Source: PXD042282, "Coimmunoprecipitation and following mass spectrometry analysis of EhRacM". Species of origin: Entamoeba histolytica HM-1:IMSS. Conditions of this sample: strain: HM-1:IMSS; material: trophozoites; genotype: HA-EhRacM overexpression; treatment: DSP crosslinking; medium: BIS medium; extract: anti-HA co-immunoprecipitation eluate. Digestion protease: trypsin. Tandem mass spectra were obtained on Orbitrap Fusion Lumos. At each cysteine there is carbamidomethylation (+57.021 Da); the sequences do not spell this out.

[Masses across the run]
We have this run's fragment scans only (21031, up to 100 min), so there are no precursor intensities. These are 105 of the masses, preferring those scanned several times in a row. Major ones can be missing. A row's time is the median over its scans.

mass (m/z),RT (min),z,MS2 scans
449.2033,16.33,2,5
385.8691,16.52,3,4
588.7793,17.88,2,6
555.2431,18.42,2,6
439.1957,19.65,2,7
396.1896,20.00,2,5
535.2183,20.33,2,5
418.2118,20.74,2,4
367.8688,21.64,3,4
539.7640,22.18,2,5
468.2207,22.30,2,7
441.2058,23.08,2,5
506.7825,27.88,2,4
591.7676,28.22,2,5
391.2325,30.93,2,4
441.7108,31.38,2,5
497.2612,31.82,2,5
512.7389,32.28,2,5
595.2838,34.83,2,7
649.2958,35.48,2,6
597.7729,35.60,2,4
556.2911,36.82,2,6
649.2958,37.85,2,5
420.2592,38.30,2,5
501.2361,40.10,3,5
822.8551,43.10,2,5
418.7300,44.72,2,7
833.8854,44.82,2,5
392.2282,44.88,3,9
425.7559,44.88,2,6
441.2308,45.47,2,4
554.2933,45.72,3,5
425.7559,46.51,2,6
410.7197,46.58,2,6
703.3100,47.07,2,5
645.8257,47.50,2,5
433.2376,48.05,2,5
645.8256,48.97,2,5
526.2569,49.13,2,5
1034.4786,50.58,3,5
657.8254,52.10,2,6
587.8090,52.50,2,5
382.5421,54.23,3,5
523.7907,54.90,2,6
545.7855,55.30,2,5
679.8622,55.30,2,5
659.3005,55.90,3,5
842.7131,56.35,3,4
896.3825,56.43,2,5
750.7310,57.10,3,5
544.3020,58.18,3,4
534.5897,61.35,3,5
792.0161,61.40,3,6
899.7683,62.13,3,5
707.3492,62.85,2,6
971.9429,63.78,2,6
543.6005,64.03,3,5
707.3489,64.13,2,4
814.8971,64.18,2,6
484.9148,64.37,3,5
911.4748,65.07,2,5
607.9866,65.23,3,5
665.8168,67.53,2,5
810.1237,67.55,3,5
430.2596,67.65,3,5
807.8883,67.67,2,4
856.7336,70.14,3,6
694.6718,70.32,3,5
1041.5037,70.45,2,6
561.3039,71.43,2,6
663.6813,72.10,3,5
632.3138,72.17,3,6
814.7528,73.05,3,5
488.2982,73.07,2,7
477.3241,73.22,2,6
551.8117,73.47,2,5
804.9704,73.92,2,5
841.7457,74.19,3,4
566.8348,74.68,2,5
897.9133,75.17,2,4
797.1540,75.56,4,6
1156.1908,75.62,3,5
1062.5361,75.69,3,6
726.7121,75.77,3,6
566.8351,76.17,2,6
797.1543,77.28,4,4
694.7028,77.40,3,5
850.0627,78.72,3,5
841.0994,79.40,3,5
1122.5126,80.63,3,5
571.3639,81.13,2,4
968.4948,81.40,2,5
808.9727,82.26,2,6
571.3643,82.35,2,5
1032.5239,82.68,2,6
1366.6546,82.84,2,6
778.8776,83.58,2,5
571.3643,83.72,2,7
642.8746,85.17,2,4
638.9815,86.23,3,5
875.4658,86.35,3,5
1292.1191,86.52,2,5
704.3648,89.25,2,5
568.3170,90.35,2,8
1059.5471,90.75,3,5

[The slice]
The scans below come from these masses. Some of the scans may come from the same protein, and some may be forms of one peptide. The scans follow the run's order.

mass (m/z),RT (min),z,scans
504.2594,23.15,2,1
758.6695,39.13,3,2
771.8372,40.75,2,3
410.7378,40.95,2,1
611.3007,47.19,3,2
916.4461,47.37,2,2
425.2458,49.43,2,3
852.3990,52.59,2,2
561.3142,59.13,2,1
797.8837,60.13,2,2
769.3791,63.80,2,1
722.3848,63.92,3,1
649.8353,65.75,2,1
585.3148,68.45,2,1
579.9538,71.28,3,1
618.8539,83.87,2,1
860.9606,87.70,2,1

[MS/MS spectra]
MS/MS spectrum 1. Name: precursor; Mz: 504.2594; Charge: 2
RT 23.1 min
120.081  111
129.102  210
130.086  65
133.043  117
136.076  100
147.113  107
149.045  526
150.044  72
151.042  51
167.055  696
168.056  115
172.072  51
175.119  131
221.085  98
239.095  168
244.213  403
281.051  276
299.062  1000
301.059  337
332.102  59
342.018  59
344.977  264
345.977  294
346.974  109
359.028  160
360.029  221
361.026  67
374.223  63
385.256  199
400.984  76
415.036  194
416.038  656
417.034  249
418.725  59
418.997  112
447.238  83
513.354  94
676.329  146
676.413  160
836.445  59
Candidate peptides:
#1 NGCYKPLR, probability 0.90
From: 40S ribosomal protein S6 (EHI_199990, B1N442)
Assigned peaks: 133.043 -> C(cam) immonium; 136.076 -> Y immonium; 172.072 -> b2; 175.119 -> y1; 332.102 -> b3; 385.256 -> y3; 418.725 -> y6++; 447.238 -> y7++; 513.354 -> y4; 676.413 -> y5; 836.445 -> y6

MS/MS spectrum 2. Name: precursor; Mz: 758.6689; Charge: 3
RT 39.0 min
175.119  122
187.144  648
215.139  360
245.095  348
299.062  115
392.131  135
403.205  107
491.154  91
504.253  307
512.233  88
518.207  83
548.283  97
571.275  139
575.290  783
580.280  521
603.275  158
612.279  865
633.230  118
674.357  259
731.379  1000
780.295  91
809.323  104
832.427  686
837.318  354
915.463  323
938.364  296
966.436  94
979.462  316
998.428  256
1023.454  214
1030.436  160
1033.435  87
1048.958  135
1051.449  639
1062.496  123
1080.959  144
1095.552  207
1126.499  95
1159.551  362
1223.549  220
Candidate peptides:
#1 ITGGCDKDGFPM(ox)M(ox)TGVATNNR, probability 0.99
From: 40S ribosomal protein S6 (EHI_199990, B1N442)
Assigned peaks: 175.119 -> y1; 187.144 -> a2; 215.139 -> b2; 245.095 -> internal-PM(ox); 392.131 -> internal-PM(ox)M(ox); 403.205 -> y3; 504.253 -> y4; 575.290 -> y5; 580.280 -> y11-CH4SO++; 603.275 -> y11-H2O++; 612.279 -> y11++; 674.357 -> y6; 731.379 -> y7; 832.427 -> y8; 915.463 -> y9-CH4SO; 979.462 -> y9; 1023.454 -> a10; 1030.436 -> y19++; 1033.435 -> b10-H2O; 1048.958 -> y20-CH4SO++; 1051.449 -> b10; 1062.496 -> y10-CH4SO; 1080.959 -> y20++; 1126.499 -> y10; 1159.551 -> y11-CH4SO; 1223.549 -> y11

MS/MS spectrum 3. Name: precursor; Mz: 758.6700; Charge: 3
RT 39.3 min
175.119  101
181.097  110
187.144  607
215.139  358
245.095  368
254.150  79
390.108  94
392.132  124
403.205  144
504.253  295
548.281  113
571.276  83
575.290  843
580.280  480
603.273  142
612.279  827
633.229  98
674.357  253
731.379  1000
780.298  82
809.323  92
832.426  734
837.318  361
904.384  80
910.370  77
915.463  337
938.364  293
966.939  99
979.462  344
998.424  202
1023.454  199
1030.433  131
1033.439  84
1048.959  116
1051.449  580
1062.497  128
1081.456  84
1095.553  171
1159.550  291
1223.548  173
Same precursor as scan 2 and at about the same time. Shared peaks include that scan's y5, y6, y7, y8, y9, y11, y11++ and y19++.
Candidate peptides:
#1 ITGGCDKDGFPM(ox)M(ox)TGVATNNR, probability 0.99
From: 40S ribosomal protein S6 (EHI_199990, B1N442)
Assigned peaks: 175.119 -> y1; 187.144 -> a2; 215.139 -> b2; 245.095 -> internal-PM(ox); 254.150 -> b3-H2O; 390.108 -> internal-GGCD; 392.132 -> internal-PM(ox)M(ox); 403.205 -> y3; 504.253 -> y4; 575.290 -> y5; 580.280 -> y11-CH4SO++; 603.273 -> y11-H2O++; 612.279 -> y11++; 674.357 -> y6; 731.379 -> y7; 832.426 -> y8; 904.384 -> b9; 915.463 -> y9-CH4SO; 979.462 -> y9; 1023.454 -> a10; 1030.433 -> y19++; 1033.439 -> b10-H2O; 1051.449 -> b10; 1062.497 -> y10-CH4SO; 1159.550 -> y11-CH4SO; 1223.548 -> y11

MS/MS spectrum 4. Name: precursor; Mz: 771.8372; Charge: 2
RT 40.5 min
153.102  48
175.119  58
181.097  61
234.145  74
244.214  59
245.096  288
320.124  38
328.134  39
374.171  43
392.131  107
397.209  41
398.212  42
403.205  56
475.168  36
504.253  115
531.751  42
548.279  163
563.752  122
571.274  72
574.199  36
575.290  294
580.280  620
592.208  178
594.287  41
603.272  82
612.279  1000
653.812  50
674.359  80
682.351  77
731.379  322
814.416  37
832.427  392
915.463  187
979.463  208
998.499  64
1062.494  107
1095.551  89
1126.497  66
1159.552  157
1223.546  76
Compared with scan 2, this peptide measures about 731.33 Da lighter. Shared peaks include that scan's y5, y6, y7, y8, y9, y10, y11 and y11++. Moved by the same mass: scan 2's b10 to 320.124 (b3 here).
Candidate peptides:
#1 DGFPM(ox)M(ox)TGVATNNR, probability 0.99
From: 40S ribosomal protein S6 (EHI_199990, B1N442)
Assigned peaks: 175.119 -> y1; 245.096 -> internal-PM(ox); 320.124 -> b3; 392.131 -> internal-PM(ox)M(ox); 403.205 -> y3; 504.253 -> y4; 531.751 -> y10-CH4SO++; 563.752 -> y10++; 575.290 -> y5; 580.280 -> y11-CH4SO++; 603.272 -> y11-H2O++; 612.279 -> y11++; 674.359 -> y6; 731.379 -> y7; 814.416 -> y8-H2O; 832.427 -> y8; 915.463 -> y9-CH4SO; 979.463 -> y9; 1062.494 -> y10-CH4SO; 1126.497 -> y10; 1159.552 -> y11-CH4SO; 1223.546 -> y11

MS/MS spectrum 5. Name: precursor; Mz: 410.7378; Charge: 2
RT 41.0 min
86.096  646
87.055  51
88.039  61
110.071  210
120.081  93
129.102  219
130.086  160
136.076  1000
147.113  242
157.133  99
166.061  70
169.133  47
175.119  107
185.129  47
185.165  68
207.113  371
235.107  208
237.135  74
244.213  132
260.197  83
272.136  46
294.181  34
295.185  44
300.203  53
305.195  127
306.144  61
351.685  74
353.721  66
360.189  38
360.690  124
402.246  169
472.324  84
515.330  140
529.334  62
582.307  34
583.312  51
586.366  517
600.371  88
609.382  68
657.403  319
Candidate peptides:
#1 YAAILNR, probability 0.99
From: 40S ribosomal protein S6 (EHI_199990, B1N442)
Assigned peaks: 86.096 -> L/I immonium; 87.055 -> N immonium; 136.076 -> Y immonium; 157.133 -> internal-AI-CO; 175.119 -> y1; 185.129 -> internal-AI; 207.113 -> a2; 235.107 -> b2; 272.136 -> y2-NH3; 306.144 -> b3; 402.246 -> y3; 515.330 -> y4; 586.366 -> y5; 657.403 -> y6

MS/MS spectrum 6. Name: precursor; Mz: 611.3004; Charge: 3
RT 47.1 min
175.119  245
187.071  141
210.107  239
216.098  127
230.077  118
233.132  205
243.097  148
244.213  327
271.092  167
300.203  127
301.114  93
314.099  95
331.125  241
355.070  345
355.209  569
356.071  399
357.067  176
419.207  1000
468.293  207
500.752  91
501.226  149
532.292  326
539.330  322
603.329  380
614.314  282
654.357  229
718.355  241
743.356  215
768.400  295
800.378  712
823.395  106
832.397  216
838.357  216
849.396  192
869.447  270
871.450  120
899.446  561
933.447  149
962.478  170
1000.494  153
Candidate peptides:
#1 KGEGEIEGVTNDALPM(ox)R, probability 0.99
From: 40S ribosomal protein S6 (EHI_199990, B1N442)
Assigned peaks: 175.119 -> y1; 187.071 -> internal-GE; 210.107 -> y3++; 216.098 -> internal-TN; 230.077 -> internal-ND; 301.114 -> internal-NDA; 331.125 -> internal-TND; 355.209 -> y3-CH4SO; 419.207 -> y3; 468.293 -> y4-CH4SO; 500.752 -> b10++; 501.226 -> b5; 532.292 -> y4; 539.330 -> y5-CH4SO; 603.329 -> y5; 614.314 -> b6; 654.357 -> y6-CH4SO; 718.355 -> y6; 743.356 -> b7; 768.400 -> y7-CH4SO; 800.378 -> b8; 832.397 -> y7; 869.447 -> y8-CH4SO; 871.450 -> a9; 899.446 -> b9; 933.447 -> y8; 1000.494 -> b10

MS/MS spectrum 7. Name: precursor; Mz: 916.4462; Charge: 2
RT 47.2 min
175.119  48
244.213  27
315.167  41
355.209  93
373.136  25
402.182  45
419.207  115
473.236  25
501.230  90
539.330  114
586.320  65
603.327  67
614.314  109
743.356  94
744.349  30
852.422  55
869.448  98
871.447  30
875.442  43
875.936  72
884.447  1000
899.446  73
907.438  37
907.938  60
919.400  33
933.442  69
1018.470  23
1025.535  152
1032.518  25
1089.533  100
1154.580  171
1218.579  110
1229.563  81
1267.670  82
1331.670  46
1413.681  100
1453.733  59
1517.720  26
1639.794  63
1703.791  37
Same neutral mass as scan 6, at another charge and at about the same time. Recurring here: scan 6's b5, b6, b7, b9, y1, y3, y5 and y8.
Candidate peptides:
#1 KGEGEIEGVTNDALPM(ox)R, probability 0.99
From: 40S ribosomal protein S6 (EHI_199990, B1N442)
Assigned peaks: 175.119 -> y1; 315.167 -> b3; 355.209 -> y3-CH4SO; 373.136 -> internal-GEGE; 402.182 -> y3-NH3; 419.207 -> y3; 473.236 -> a5; 501.230 -> b5; 539.330 -> y5-CH4SO; 586.320 -> a6; 603.327 -> y5; 614.314 -> b6; 743.356 -> b7; 869.448 -> y8-CH4SO; 871.447 -> a9; 884.447 -> precursor-CH4SO++; 899.446 -> b9; 907.438 -> precursor-H2O++; 907.938 -> precursor-NH3++; 933.442 -> y8; 1025.535 -> y10-CH4SO; 1032.518 -> y9; 1089.533 -> y10; 1154.580 -> y11-CH4SO; 1218.579 -> y11; 1229.563 -> b12; 1267.670 -> y12-CH4SO; 1331.670 -> y12; 1413.681 -> b14; 1453.733 -> y14-CH4SO; 1517.720 -> y14; 1639.794 -> y16-CH4SO; 1703.791 -> y16

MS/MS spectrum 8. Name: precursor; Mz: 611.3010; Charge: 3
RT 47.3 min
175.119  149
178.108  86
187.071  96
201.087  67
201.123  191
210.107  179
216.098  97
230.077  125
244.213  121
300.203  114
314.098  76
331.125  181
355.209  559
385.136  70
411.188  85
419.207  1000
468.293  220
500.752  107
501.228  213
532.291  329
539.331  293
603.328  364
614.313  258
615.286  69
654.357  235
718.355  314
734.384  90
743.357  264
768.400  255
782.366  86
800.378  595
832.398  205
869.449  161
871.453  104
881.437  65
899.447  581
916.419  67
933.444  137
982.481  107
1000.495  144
Same precursor as scan 6 and at about the same time. Recurring here: that scan's y1, y3, y3++, y4, y5, y6, y7 and y8.
Candidate peptides:
#1 KGEGEIEGVTNDALPM(ox)R, probability 0.99
From: 40S ribosomal protein S6 (EHI_199990, B1N442)
Assigned peaks: 175.119 -> y1; 178.108 -> y3-CH4SO++; 187.071 -> internal-GE; 201.123 -> internal-VT; 210.107 -> y3++; 216.098 -> internal-TN; 230.077 -> internal-ND; 331.125 -> internal-TND; 355.209 -> y3-CH4SO; 419.207 -> y3; 468.293 -> y4-CH4SO; 500.752 -> b10++; 501.228 -> b5; 532.291 -> y4; 539.331 -> y5-CH4SO; 603.328 -> y5; 614.313 -> b6; 615.286 -> b12++; 654.357 -> y6-CH4SO; 718.355 -> y6; 743.357 -> b7; 768.400 -> y7-CH4SO; 782.366 -> b8-H2O; 800.378 -> b8; 832.398 -> y7; 869.449 -> y8-CH4SO; 871.453 -> a9; 881.437 -> b9-H2O; 899.447 -> b9; 916.419 -> y8-NH3; 933.444 -> y8; 982.481 -> b10-H2O; 1000.495 -> b10

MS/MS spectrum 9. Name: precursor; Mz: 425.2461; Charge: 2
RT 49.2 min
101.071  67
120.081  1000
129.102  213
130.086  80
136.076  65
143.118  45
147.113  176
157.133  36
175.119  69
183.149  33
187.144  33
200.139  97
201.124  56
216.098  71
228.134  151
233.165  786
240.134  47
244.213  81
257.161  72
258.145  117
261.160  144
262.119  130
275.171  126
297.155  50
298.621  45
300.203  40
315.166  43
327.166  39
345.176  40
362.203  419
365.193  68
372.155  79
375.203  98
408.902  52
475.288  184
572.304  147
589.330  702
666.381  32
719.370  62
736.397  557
Candidate peptides:
#1 LFNLSQK, probability 0.99
From: 40S ribosomal protein S6 (EHI_199990, B1N442)
Assigned peaks: 101.071 -> Q immonium; 120.081 -> F immonium; 129.102 -> y1-H2O; 130.086 -> y1-NH3; 147.113 -> y1; 200.139 -> internal-NL-CO; 201.124 -> internal-LS; 216.098 -> internal-SQ; 228.134 -> internal-NL; 233.165 -> a2; 257.161 -> y2-H2O; 258.145 -> y2-NH3; 261.160 -> b2; 262.119 -> internal-FN; 275.171 -> y2; 297.155 -> internal-NLS-H2O; 315.166 -> internal-NLS; 345.176 -> y3-NH3; 362.203 -> y3; 375.203 -> b3; 475.288 -> y4; 572.304 -> y5-NH3; 589.330 -> y5; 719.370 -> y6-NH3; 736.397 -> y6

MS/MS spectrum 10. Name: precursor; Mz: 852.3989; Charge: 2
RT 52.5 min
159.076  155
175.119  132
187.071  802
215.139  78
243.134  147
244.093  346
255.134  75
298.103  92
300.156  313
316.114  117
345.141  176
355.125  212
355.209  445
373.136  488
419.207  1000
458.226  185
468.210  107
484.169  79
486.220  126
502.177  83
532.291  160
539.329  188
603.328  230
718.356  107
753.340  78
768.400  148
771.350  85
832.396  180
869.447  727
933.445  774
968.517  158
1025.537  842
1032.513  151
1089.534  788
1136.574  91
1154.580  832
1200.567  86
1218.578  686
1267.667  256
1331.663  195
Compared with scan 7, the neutral mass is about 128.09 Da lighter. Recurring here: scan 7's y1, y3, y5, y8, y9, y10, y11 and y12. Moved by the same mass: scan 7's b3 to 187.071 (b2 here), b5 to 373.136 (b4 here), b6 to 486.220 (b5 here), b9 to 771.350 (b8 here).
Candidate peptides:
#1 GEGEIEGVTNDALPM(ox)R, probability 0.99
From: 40S ribosomal protein S6 (EHI_199990, B1N442)
Assigned peaks: 159.076 -> a2; 175.119 -> y1; 187.071 -> b2; 215.139 -> internal-EI-CO; 243.134 -> internal-EI; 244.093 -> b3; 298.103 -> internal-EGE-H2O; 300.156 -> internal-GEI; 316.114 -> internal-EGE; 345.141 -> a4; 355.125 -> b4-H2O; 355.209 -> y3-CH4SO; 373.136 -> b4; 419.207 -> y3; 458.226 -> y8-H2O++; 468.210 -> b5-H2O; 486.220 -> b5; 532.291 -> y4; 539.329 -> y5-CH4SO; 603.328 -> y5; 718.356 -> y6; 753.340 -> b8-H2O; 768.400 -> y7-CH4SO; 771.350 -> b8; 832.396 -> y7; 869.447 -> y8-CH4SO; 933.445 -> y8; 968.517 -> y9-CH4SO; 1025.537 -> y10-CH4SO; 1032.513 -> y9; 1089.534 -> y10; 1154.580 -> y11-CH4SO; 1200.567 -> y11-H2O; 1218.578 -> y11; 1267.667 -> y12-CH4SO; 1331.663 -> y12

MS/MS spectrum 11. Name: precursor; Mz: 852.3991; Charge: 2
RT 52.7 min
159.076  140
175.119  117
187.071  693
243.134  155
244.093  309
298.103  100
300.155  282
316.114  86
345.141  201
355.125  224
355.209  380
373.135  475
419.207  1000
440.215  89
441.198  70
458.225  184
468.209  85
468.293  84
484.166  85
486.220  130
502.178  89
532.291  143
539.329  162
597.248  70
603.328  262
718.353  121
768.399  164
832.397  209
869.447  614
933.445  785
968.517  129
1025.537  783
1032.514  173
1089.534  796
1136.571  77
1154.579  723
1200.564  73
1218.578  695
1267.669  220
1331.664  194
The same precursor as scan 10 and at about the same time. Recurring here: scan 10's y5, y6, y7, y8, y9, y10, y11 and y12.
Candidate peptides:
#1 GEGEIEGVTNDALPM(ox)R, probability 0.99
From: 40S ribosomal protein S6 (EHI_199990, B1N442)
Assigned peaks: 159.076 -> a2; 175.119 -> y1; 187.071 -> b2; 243.134 -> internal-EI; 244.093 -> b3; 298.103 -> internal-EGE-H2O; 300.155 -> internal-GEI; 316.114 -> internal-EGE; 345.141 -> a4; 355.125 -> b4-H2O; 355.209 -> y3-CH4SO; 373.135 -> b4; 419.207 -> y3; 458.225 -> y8-H2O++; 468.209 -> b5-H2O; 468.293 -> y4-CH4SO; 486.220 -> b5; 532.291 -> y4; 539.329 -> y5-CH4SO; 597.248 -> b6-H2O; 603.328 -> y5; 718.353 -> y6; 768.399 -> y7-CH4SO; 832.397 -> y7; 869.447 -> y8-CH4SO; 933.445 -> y8; 968.517 -> y9-CH4SO; 1025.537 -> y10-CH4SO; 1032.514 -> y9; 1089.534 -> y10; 1154.579 -> y11-CH4SO; 1200.564 -> y11-H2O; 1218.578 -> y11; 1267.669 -> y12-CH4SO; 1331.664 -> y12

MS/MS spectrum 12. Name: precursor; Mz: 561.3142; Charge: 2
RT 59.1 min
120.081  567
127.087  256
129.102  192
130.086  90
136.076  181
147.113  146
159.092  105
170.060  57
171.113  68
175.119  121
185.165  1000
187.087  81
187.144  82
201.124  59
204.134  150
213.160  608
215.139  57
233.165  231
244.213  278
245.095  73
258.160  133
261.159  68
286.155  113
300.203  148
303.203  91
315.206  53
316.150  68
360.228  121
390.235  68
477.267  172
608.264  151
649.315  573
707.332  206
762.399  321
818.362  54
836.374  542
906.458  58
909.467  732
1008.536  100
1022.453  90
Candidate peptides:
#1 IVFLGDSSVGK, probability 0.99
From: Rab family GTPase (EHI_157890, C4M2C0)
Assigned peaks: 120.081 -> F immonium; 129.102 -> y1-H2O; 130.086 -> y1-NH3; 147.113 -> y1; 171.113 -> internal-LG; 185.165 -> a2; 204.134 -> y2; 213.160 -> b2; 233.165 -> internal-FL-CO; 261.159 -> internal-FL; 303.203 -> y3; 360.228 -> b3; 390.235 -> y4; 477.267 -> y5; 649.315 -> y7; 762.399 -> y8; 909.467 -> y9; 1008.536 -> y10

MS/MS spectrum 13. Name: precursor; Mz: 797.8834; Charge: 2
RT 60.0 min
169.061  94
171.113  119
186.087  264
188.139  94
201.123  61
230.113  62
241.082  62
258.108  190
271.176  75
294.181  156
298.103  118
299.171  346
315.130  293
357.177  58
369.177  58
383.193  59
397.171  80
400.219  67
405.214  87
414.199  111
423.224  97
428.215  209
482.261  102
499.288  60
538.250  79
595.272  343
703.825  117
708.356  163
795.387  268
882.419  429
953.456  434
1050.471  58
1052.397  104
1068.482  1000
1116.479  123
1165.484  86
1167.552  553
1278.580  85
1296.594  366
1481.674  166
Candidate peptides:
#1 IGQEVDASSLGDEFK, probability 0.99
From: 40S ribosomal protein S6 (EHI_199990, B1N442)
Assigned peaks: 171.113 -> b2; 186.087 -> internal-GQ; 201.123 -> internal-SL; 230.113 -> internal-QE-CO; 258.108 -> internal-QE; 271.176 -> a3; 294.181 -> y2; 299.171 -> b3; 315.130 -> internal-GQE; 357.177 -> internal-QEV; 400.219 -> a4; 405.214 -> y3-H2O; 414.199 -> internal-GQEV; 423.224 -> y3; 428.215 -> b4; 538.250 -> y4; 595.272 -> y5; 703.825 -> y13-H2O++; 708.356 -> y6; 795.387 -> y7; 882.419 -> y8; 953.456 -> y9; 1050.471 -> y10-H2O; 1068.482 -> y10; 1167.552 -> y11; 1278.580 -> y12-H2O; 1296.594 -> y12; 1481.674 -> y14

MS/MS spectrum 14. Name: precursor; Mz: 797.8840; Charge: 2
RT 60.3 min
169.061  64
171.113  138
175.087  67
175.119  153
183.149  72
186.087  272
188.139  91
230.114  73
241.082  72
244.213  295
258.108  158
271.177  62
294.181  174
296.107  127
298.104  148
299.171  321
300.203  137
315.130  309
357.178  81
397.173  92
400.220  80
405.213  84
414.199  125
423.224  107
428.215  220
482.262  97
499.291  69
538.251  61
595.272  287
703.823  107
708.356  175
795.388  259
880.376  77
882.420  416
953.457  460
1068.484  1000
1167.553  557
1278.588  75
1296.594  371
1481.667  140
The same precursor as scan 13 and at about the same time. Recurring here: scan 13's y6, y7, y8, y9, y10, y11, y12 and y14.
Candidate peptides:
#1 IGQEVDASSLGDEFK, probability 0.99
From: 40S ribosomal protein S6 (EHI_199990, B1N442)
Assigned peaks: 171.113 -> b2; 186.087 -> internal-GQ; 230.114 -> internal-QE-CO; 258.108 -> internal-QE; 271.177 -> a3; 294.181 -> y2; 299.171 -> b3; 315.130 -> internal-GQE; 357.178 -> internal-QEV; 400.220 -> a4; 405.213 -> y3-H2O; 414.199 -> internal-GQEV; 423.224 -> y3; 428.215 -> b4; 538.251 -> y4; 595.272 -> y5; 703.823 -> y13-H2O++; 708.356 -> y6; 795.388 -> y7; 882.420 -> y8; 953.457 -> y9; 1068.484 -> y10; 1167.553 -> y11; 1278.588 -> y12-H2O; 1296.594 -> y12; 1481.667 -> y14

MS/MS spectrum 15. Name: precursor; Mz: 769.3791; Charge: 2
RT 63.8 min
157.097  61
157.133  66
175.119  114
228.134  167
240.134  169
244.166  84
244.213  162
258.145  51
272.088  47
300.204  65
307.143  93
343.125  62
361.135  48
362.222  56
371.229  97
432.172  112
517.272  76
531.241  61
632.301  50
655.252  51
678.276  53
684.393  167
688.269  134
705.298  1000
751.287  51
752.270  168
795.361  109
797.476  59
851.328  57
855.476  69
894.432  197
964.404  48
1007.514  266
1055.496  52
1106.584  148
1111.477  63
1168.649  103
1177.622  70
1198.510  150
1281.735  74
Candidate peptides:
#1 DSSAAVIVYDINDR, probability 0.99
From: Rab family GTPase (EHI_157890, C4M2C0)
Assigned peaks: 175.119 -> y1; 272.088 -> b3-H2O; 343.125 -> b4-H2O; 361.135 -> b4; 432.172 -> b5; 517.272 -> y4; 531.241 -> b6; 632.301 -> y5; 795.361 -> y6; 894.432 -> y7; 1007.514 -> y8; 1106.584 -> y9; 1177.622 -> y10
Likely interfering peptide: EKIEEIIPEITPK, charge 2, m/z 769.94; its peaks: 244.166 -> y2; 258.145 -> b2; 371.229 -> b3; 684.393 -> y6; 797.476 -> y7; 855.476 -> b7; 1168.649 -> y10; 1281.735 -> y11

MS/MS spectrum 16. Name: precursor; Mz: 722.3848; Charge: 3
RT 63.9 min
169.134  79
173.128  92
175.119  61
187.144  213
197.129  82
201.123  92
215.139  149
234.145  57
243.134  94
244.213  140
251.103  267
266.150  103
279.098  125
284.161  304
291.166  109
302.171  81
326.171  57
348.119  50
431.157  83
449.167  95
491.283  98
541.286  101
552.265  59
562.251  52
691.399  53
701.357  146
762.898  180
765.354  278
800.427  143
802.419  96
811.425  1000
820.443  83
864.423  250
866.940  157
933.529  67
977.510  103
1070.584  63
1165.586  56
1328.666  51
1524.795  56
Candidate peptides:
#1 LSTLEPPVEEHIETVSLGSK, probability 0.99
From: Rab family GTPase (EHI_157890, C4M2C0)
Assigned peaks: 169.134 -> internal-PV-CO; 173.128 -> a2; 187.144 -> internal-TL-CO; 197.129 -> internal-PV; 201.123 -> b2; 215.139 -> internal-TL; 234.145 -> y2; 243.134 -> internal-LE; 284.161 -> b3-H2O; 291.166 -> y3; 302.171 -> b3; 326.171 -> internal-PVE; 491.283 -> y5; 552.265 -> internal-PPVEE; 691.399 -> y7; 762.898 -> y14++; 811.425 -> y15++; 820.443 -> y8; 866.940 -> y16-H2O++; 933.529 -> y9; 1070.584 -> y10; 1328.666 -> y12; 1524.795 -> y14

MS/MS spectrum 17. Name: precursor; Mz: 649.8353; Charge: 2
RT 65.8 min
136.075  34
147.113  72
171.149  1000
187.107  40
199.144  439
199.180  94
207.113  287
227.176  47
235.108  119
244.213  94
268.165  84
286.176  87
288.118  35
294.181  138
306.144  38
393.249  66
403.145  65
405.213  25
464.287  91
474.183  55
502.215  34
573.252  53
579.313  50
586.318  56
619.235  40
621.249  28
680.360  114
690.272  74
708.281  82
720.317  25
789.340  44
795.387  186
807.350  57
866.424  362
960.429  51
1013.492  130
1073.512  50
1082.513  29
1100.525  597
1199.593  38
Candidate peptides:
#1 VVSFADTDAVFK, probability 0.99
From: 40S ribosomal protein S6 (EHI_199990, B1N442)
Assigned peaks: 147.113 -> y1; 171.149 -> a2; 187.107 -> internal-VS; 199.144 -> b2; 207.113 -> internal-SF-CO; 235.108 -> internal-SF; 268.165 -> b3-H2O; 286.176 -> b3; 288.118 -> internal-ADT; 294.181 -> y2; 306.144 -> internal-SFA; 393.249 -> y3; 403.145 -> internal-ADTD; 405.213 -> internal-VSFA; 464.287 -> y4; 579.313 -> y5; 680.360 -> y6; 795.387 -> y7; 866.424 -> y8; 1013.492 -> y9; 1082.513 -> y10-H2O; 1100.525 -> y10; 1199.593 -> y11

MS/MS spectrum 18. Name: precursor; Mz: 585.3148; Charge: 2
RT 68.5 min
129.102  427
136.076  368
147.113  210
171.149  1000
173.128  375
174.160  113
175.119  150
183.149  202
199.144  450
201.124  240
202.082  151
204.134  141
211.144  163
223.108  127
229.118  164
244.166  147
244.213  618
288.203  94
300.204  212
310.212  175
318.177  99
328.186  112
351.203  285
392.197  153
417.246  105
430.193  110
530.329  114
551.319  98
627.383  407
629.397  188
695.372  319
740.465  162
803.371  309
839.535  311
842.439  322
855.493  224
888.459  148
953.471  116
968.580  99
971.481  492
Candidate peptides:
#1 VVEFGSSLFGK, probability 0.99
From: Exocyst complex component Sec3 PIP2-binding N-terminal domain-containing protein (EHI_148590, C4LT29)
Assigned peaks: 129.102 -> y1-H2O; 147.113 -> y1; 171.149 -> a2; 199.144 -> b2; 204.134 -> y2; 328.186 -> b3; 351.203 -> y3; 551.319 -> y5; 695.372 -> y7; 842.439 -> y8; 953.471 -> y9-H2O; 971.481 -> y9

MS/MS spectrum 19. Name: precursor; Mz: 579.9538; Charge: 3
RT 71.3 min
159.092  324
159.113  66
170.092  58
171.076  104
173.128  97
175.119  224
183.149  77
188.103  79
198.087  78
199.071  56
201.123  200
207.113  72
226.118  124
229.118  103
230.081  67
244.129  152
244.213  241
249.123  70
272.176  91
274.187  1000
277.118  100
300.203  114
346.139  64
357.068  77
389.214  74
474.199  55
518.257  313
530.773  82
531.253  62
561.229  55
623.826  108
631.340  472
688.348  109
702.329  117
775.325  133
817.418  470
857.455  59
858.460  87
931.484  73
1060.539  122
Candidate peptides:
#1 QSFESVDKWIEDVR, probability 0.99
From: Rab family GTPase (EHI_157890, C4M2C0)
Assigned peaks: 159.092 -> W immonium; 175.119 -> y1; 188.103 -> a2; 198.087 -> b2-H2O; 199.071 -> b2-NH3; 244.129 -> internal-DK; 249.123 -> internal-FE-CO; 274.187 -> y2; 277.118 -> internal-FE; 346.139 -> b3-NH3; 389.214 -> y3; 474.199 -> b4-H2O; 518.257 -> y4; 530.773 -> y8++; 561.229 -> b5-H2O; 623.826 -> y10++; 631.340 -> y5; 688.348 -> y11++; 775.325 -> b7-H2O; 817.418 -> y6; 1060.539 -> y8

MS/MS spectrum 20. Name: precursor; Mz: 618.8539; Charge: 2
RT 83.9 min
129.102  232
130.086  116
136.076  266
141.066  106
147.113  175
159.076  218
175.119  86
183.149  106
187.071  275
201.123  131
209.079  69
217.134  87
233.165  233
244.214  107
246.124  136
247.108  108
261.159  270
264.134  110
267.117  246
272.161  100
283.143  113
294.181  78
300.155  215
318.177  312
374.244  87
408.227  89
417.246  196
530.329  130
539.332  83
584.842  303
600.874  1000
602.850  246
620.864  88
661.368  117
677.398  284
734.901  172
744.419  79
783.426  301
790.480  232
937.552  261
Candidate peptides:
#1 GEIFLFLVGNK, probability 0.99
From: Rab family GTPase (EHI_157890, C4M2C0)
Assigned peaks: 129.102 -> y1-H2O; 130.086 -> y1-NH3; 147.113 -> y1; 159.076 -> a2; 187.071 -> b2; 261.159 -> y2; 272.161 -> a3; 300.155 -> b3; 318.177 -> y3; 374.244 -> internal-IFL; 408.227 -> internal-FLF; 417.246 -> y4; 530.329 -> y5; 677.398 -> y6; 790.480 -> y7; 937.552 -> y8

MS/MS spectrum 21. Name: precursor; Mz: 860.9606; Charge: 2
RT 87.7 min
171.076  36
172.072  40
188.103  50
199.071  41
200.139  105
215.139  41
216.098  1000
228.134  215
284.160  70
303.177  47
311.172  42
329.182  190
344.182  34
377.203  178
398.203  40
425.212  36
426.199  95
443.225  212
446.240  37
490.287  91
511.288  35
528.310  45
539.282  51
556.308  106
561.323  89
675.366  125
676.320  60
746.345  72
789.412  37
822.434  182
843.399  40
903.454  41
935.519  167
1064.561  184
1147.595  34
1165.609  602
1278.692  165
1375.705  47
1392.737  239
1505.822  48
Candidate peptides:
#1 TNINITELFNAITEK, probability 0.99
From: Rab family GTPase (EHI_157890, C4M2C0)
Assigned peaks: 188.103 -> a2; 199.071 -> b2-NH3; 200.139 -> internal-NI-CO; 215.139 -> internal-IT; 216.098 -> b2; 228.134 -> internal-NI; 311.172 -> b3-H2O; 329.182 -> b3; 344.182 -> internal-ITE; 377.203 -> y3; 425.212 -> b4-H2O; 426.199 -> b4-NH3; 443.225 -> b4; 446.240 -> internal-LFNA; 490.287 -> y4; 528.310 -> a5; 539.282 -> b5-NH3; 556.308 -> b5; 561.323 -> y5; 675.366 -> y6; 822.434 -> y7; 935.519 -> y8; 1064.561 -> y9; 1147.595 -> y10-H2O; 1165.609 -> y10; 1278.692 -> y11; 1375.705 -> y12-NH3; 1392.737 -> y12; 1505.822 -> y13

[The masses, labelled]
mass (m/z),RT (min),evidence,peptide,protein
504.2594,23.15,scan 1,NGCYKPLR,40S ribosomal protein S6 (B1N442)
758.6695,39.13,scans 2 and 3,ITGGCDKDGFPM(ox)M(ox)TGVATNNR,40S ribosomal protein S6 (B1N442)
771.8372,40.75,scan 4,DGFPM(ox)M(ox)TGVATNNR,40S ribosomal protein S6 (B1N442)
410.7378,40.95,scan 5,YAAILNR,40S ribosomal protein S6 (B1N442)
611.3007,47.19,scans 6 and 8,KGEGEIEGVTNDALPM(ox)R,40S ribosomal protein S6 (B1N442)
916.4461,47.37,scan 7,KGEGEIEGVTNDALPM(ox)R,40S ribosomal protein S6 (B1N442)
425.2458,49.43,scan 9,LFNLSQK,40S ribosomal protein S6 (B1N442)
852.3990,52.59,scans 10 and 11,GEGEIEGVTNDALPM(ox)R,40S ribosomal protein S6 (B1N442)
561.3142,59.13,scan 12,IVFLGDSSVGK,Rab family GTPase (C4M2C0)
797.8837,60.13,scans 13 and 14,IGQEVDASSLGDEFK,40S ribosomal protein S6 (B1N442)
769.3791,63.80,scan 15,DSSAAVIVYDINDR,Rab family GTPase (C4M2C0)
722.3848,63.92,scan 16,LSTLEPPVEEHIETVSLGSK,Rab family GTPase (C4M2C0)
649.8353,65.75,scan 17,VVSFADTDAVFK,40S ribosomal protein S6 (B1N442)
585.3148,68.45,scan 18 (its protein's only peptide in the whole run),VVEFGSSLFGK,Exocyst complex component Sec3 PIP2-binding N-terminal domain-containing protein (C4LT29) (rests on one peptide)
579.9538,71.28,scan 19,QSFESVDKWIEDVR,Rab family GTPase (C4M2C0)
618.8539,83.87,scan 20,GEIFLFLVGNK,Rab family GTPase (C4M2C0)
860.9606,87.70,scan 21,TNINITELFNAITEK,Rab family GTPase (C4M2C0)

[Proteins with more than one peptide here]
- Scans 1, 2, 3, 4, 5, 6, 7, 8, 9, 10, 11, 13, 14 and 17: 9 peptides of 40S ribosomal protein S6 (EHI_199990, B1N442). These scans cover residues 35-49, 55-75, 84-91, 119-135, 147-153, 217-223 and 234-245 of its 269 residues.
- Scans 12, 15, 16, 19, 20 and 21: 6 peptides of Rab family GTPase (EHI_157890, C4M2C0). These scans cover residues 9-19, 78-105, 110-120 and 151-185 of its 196 residues.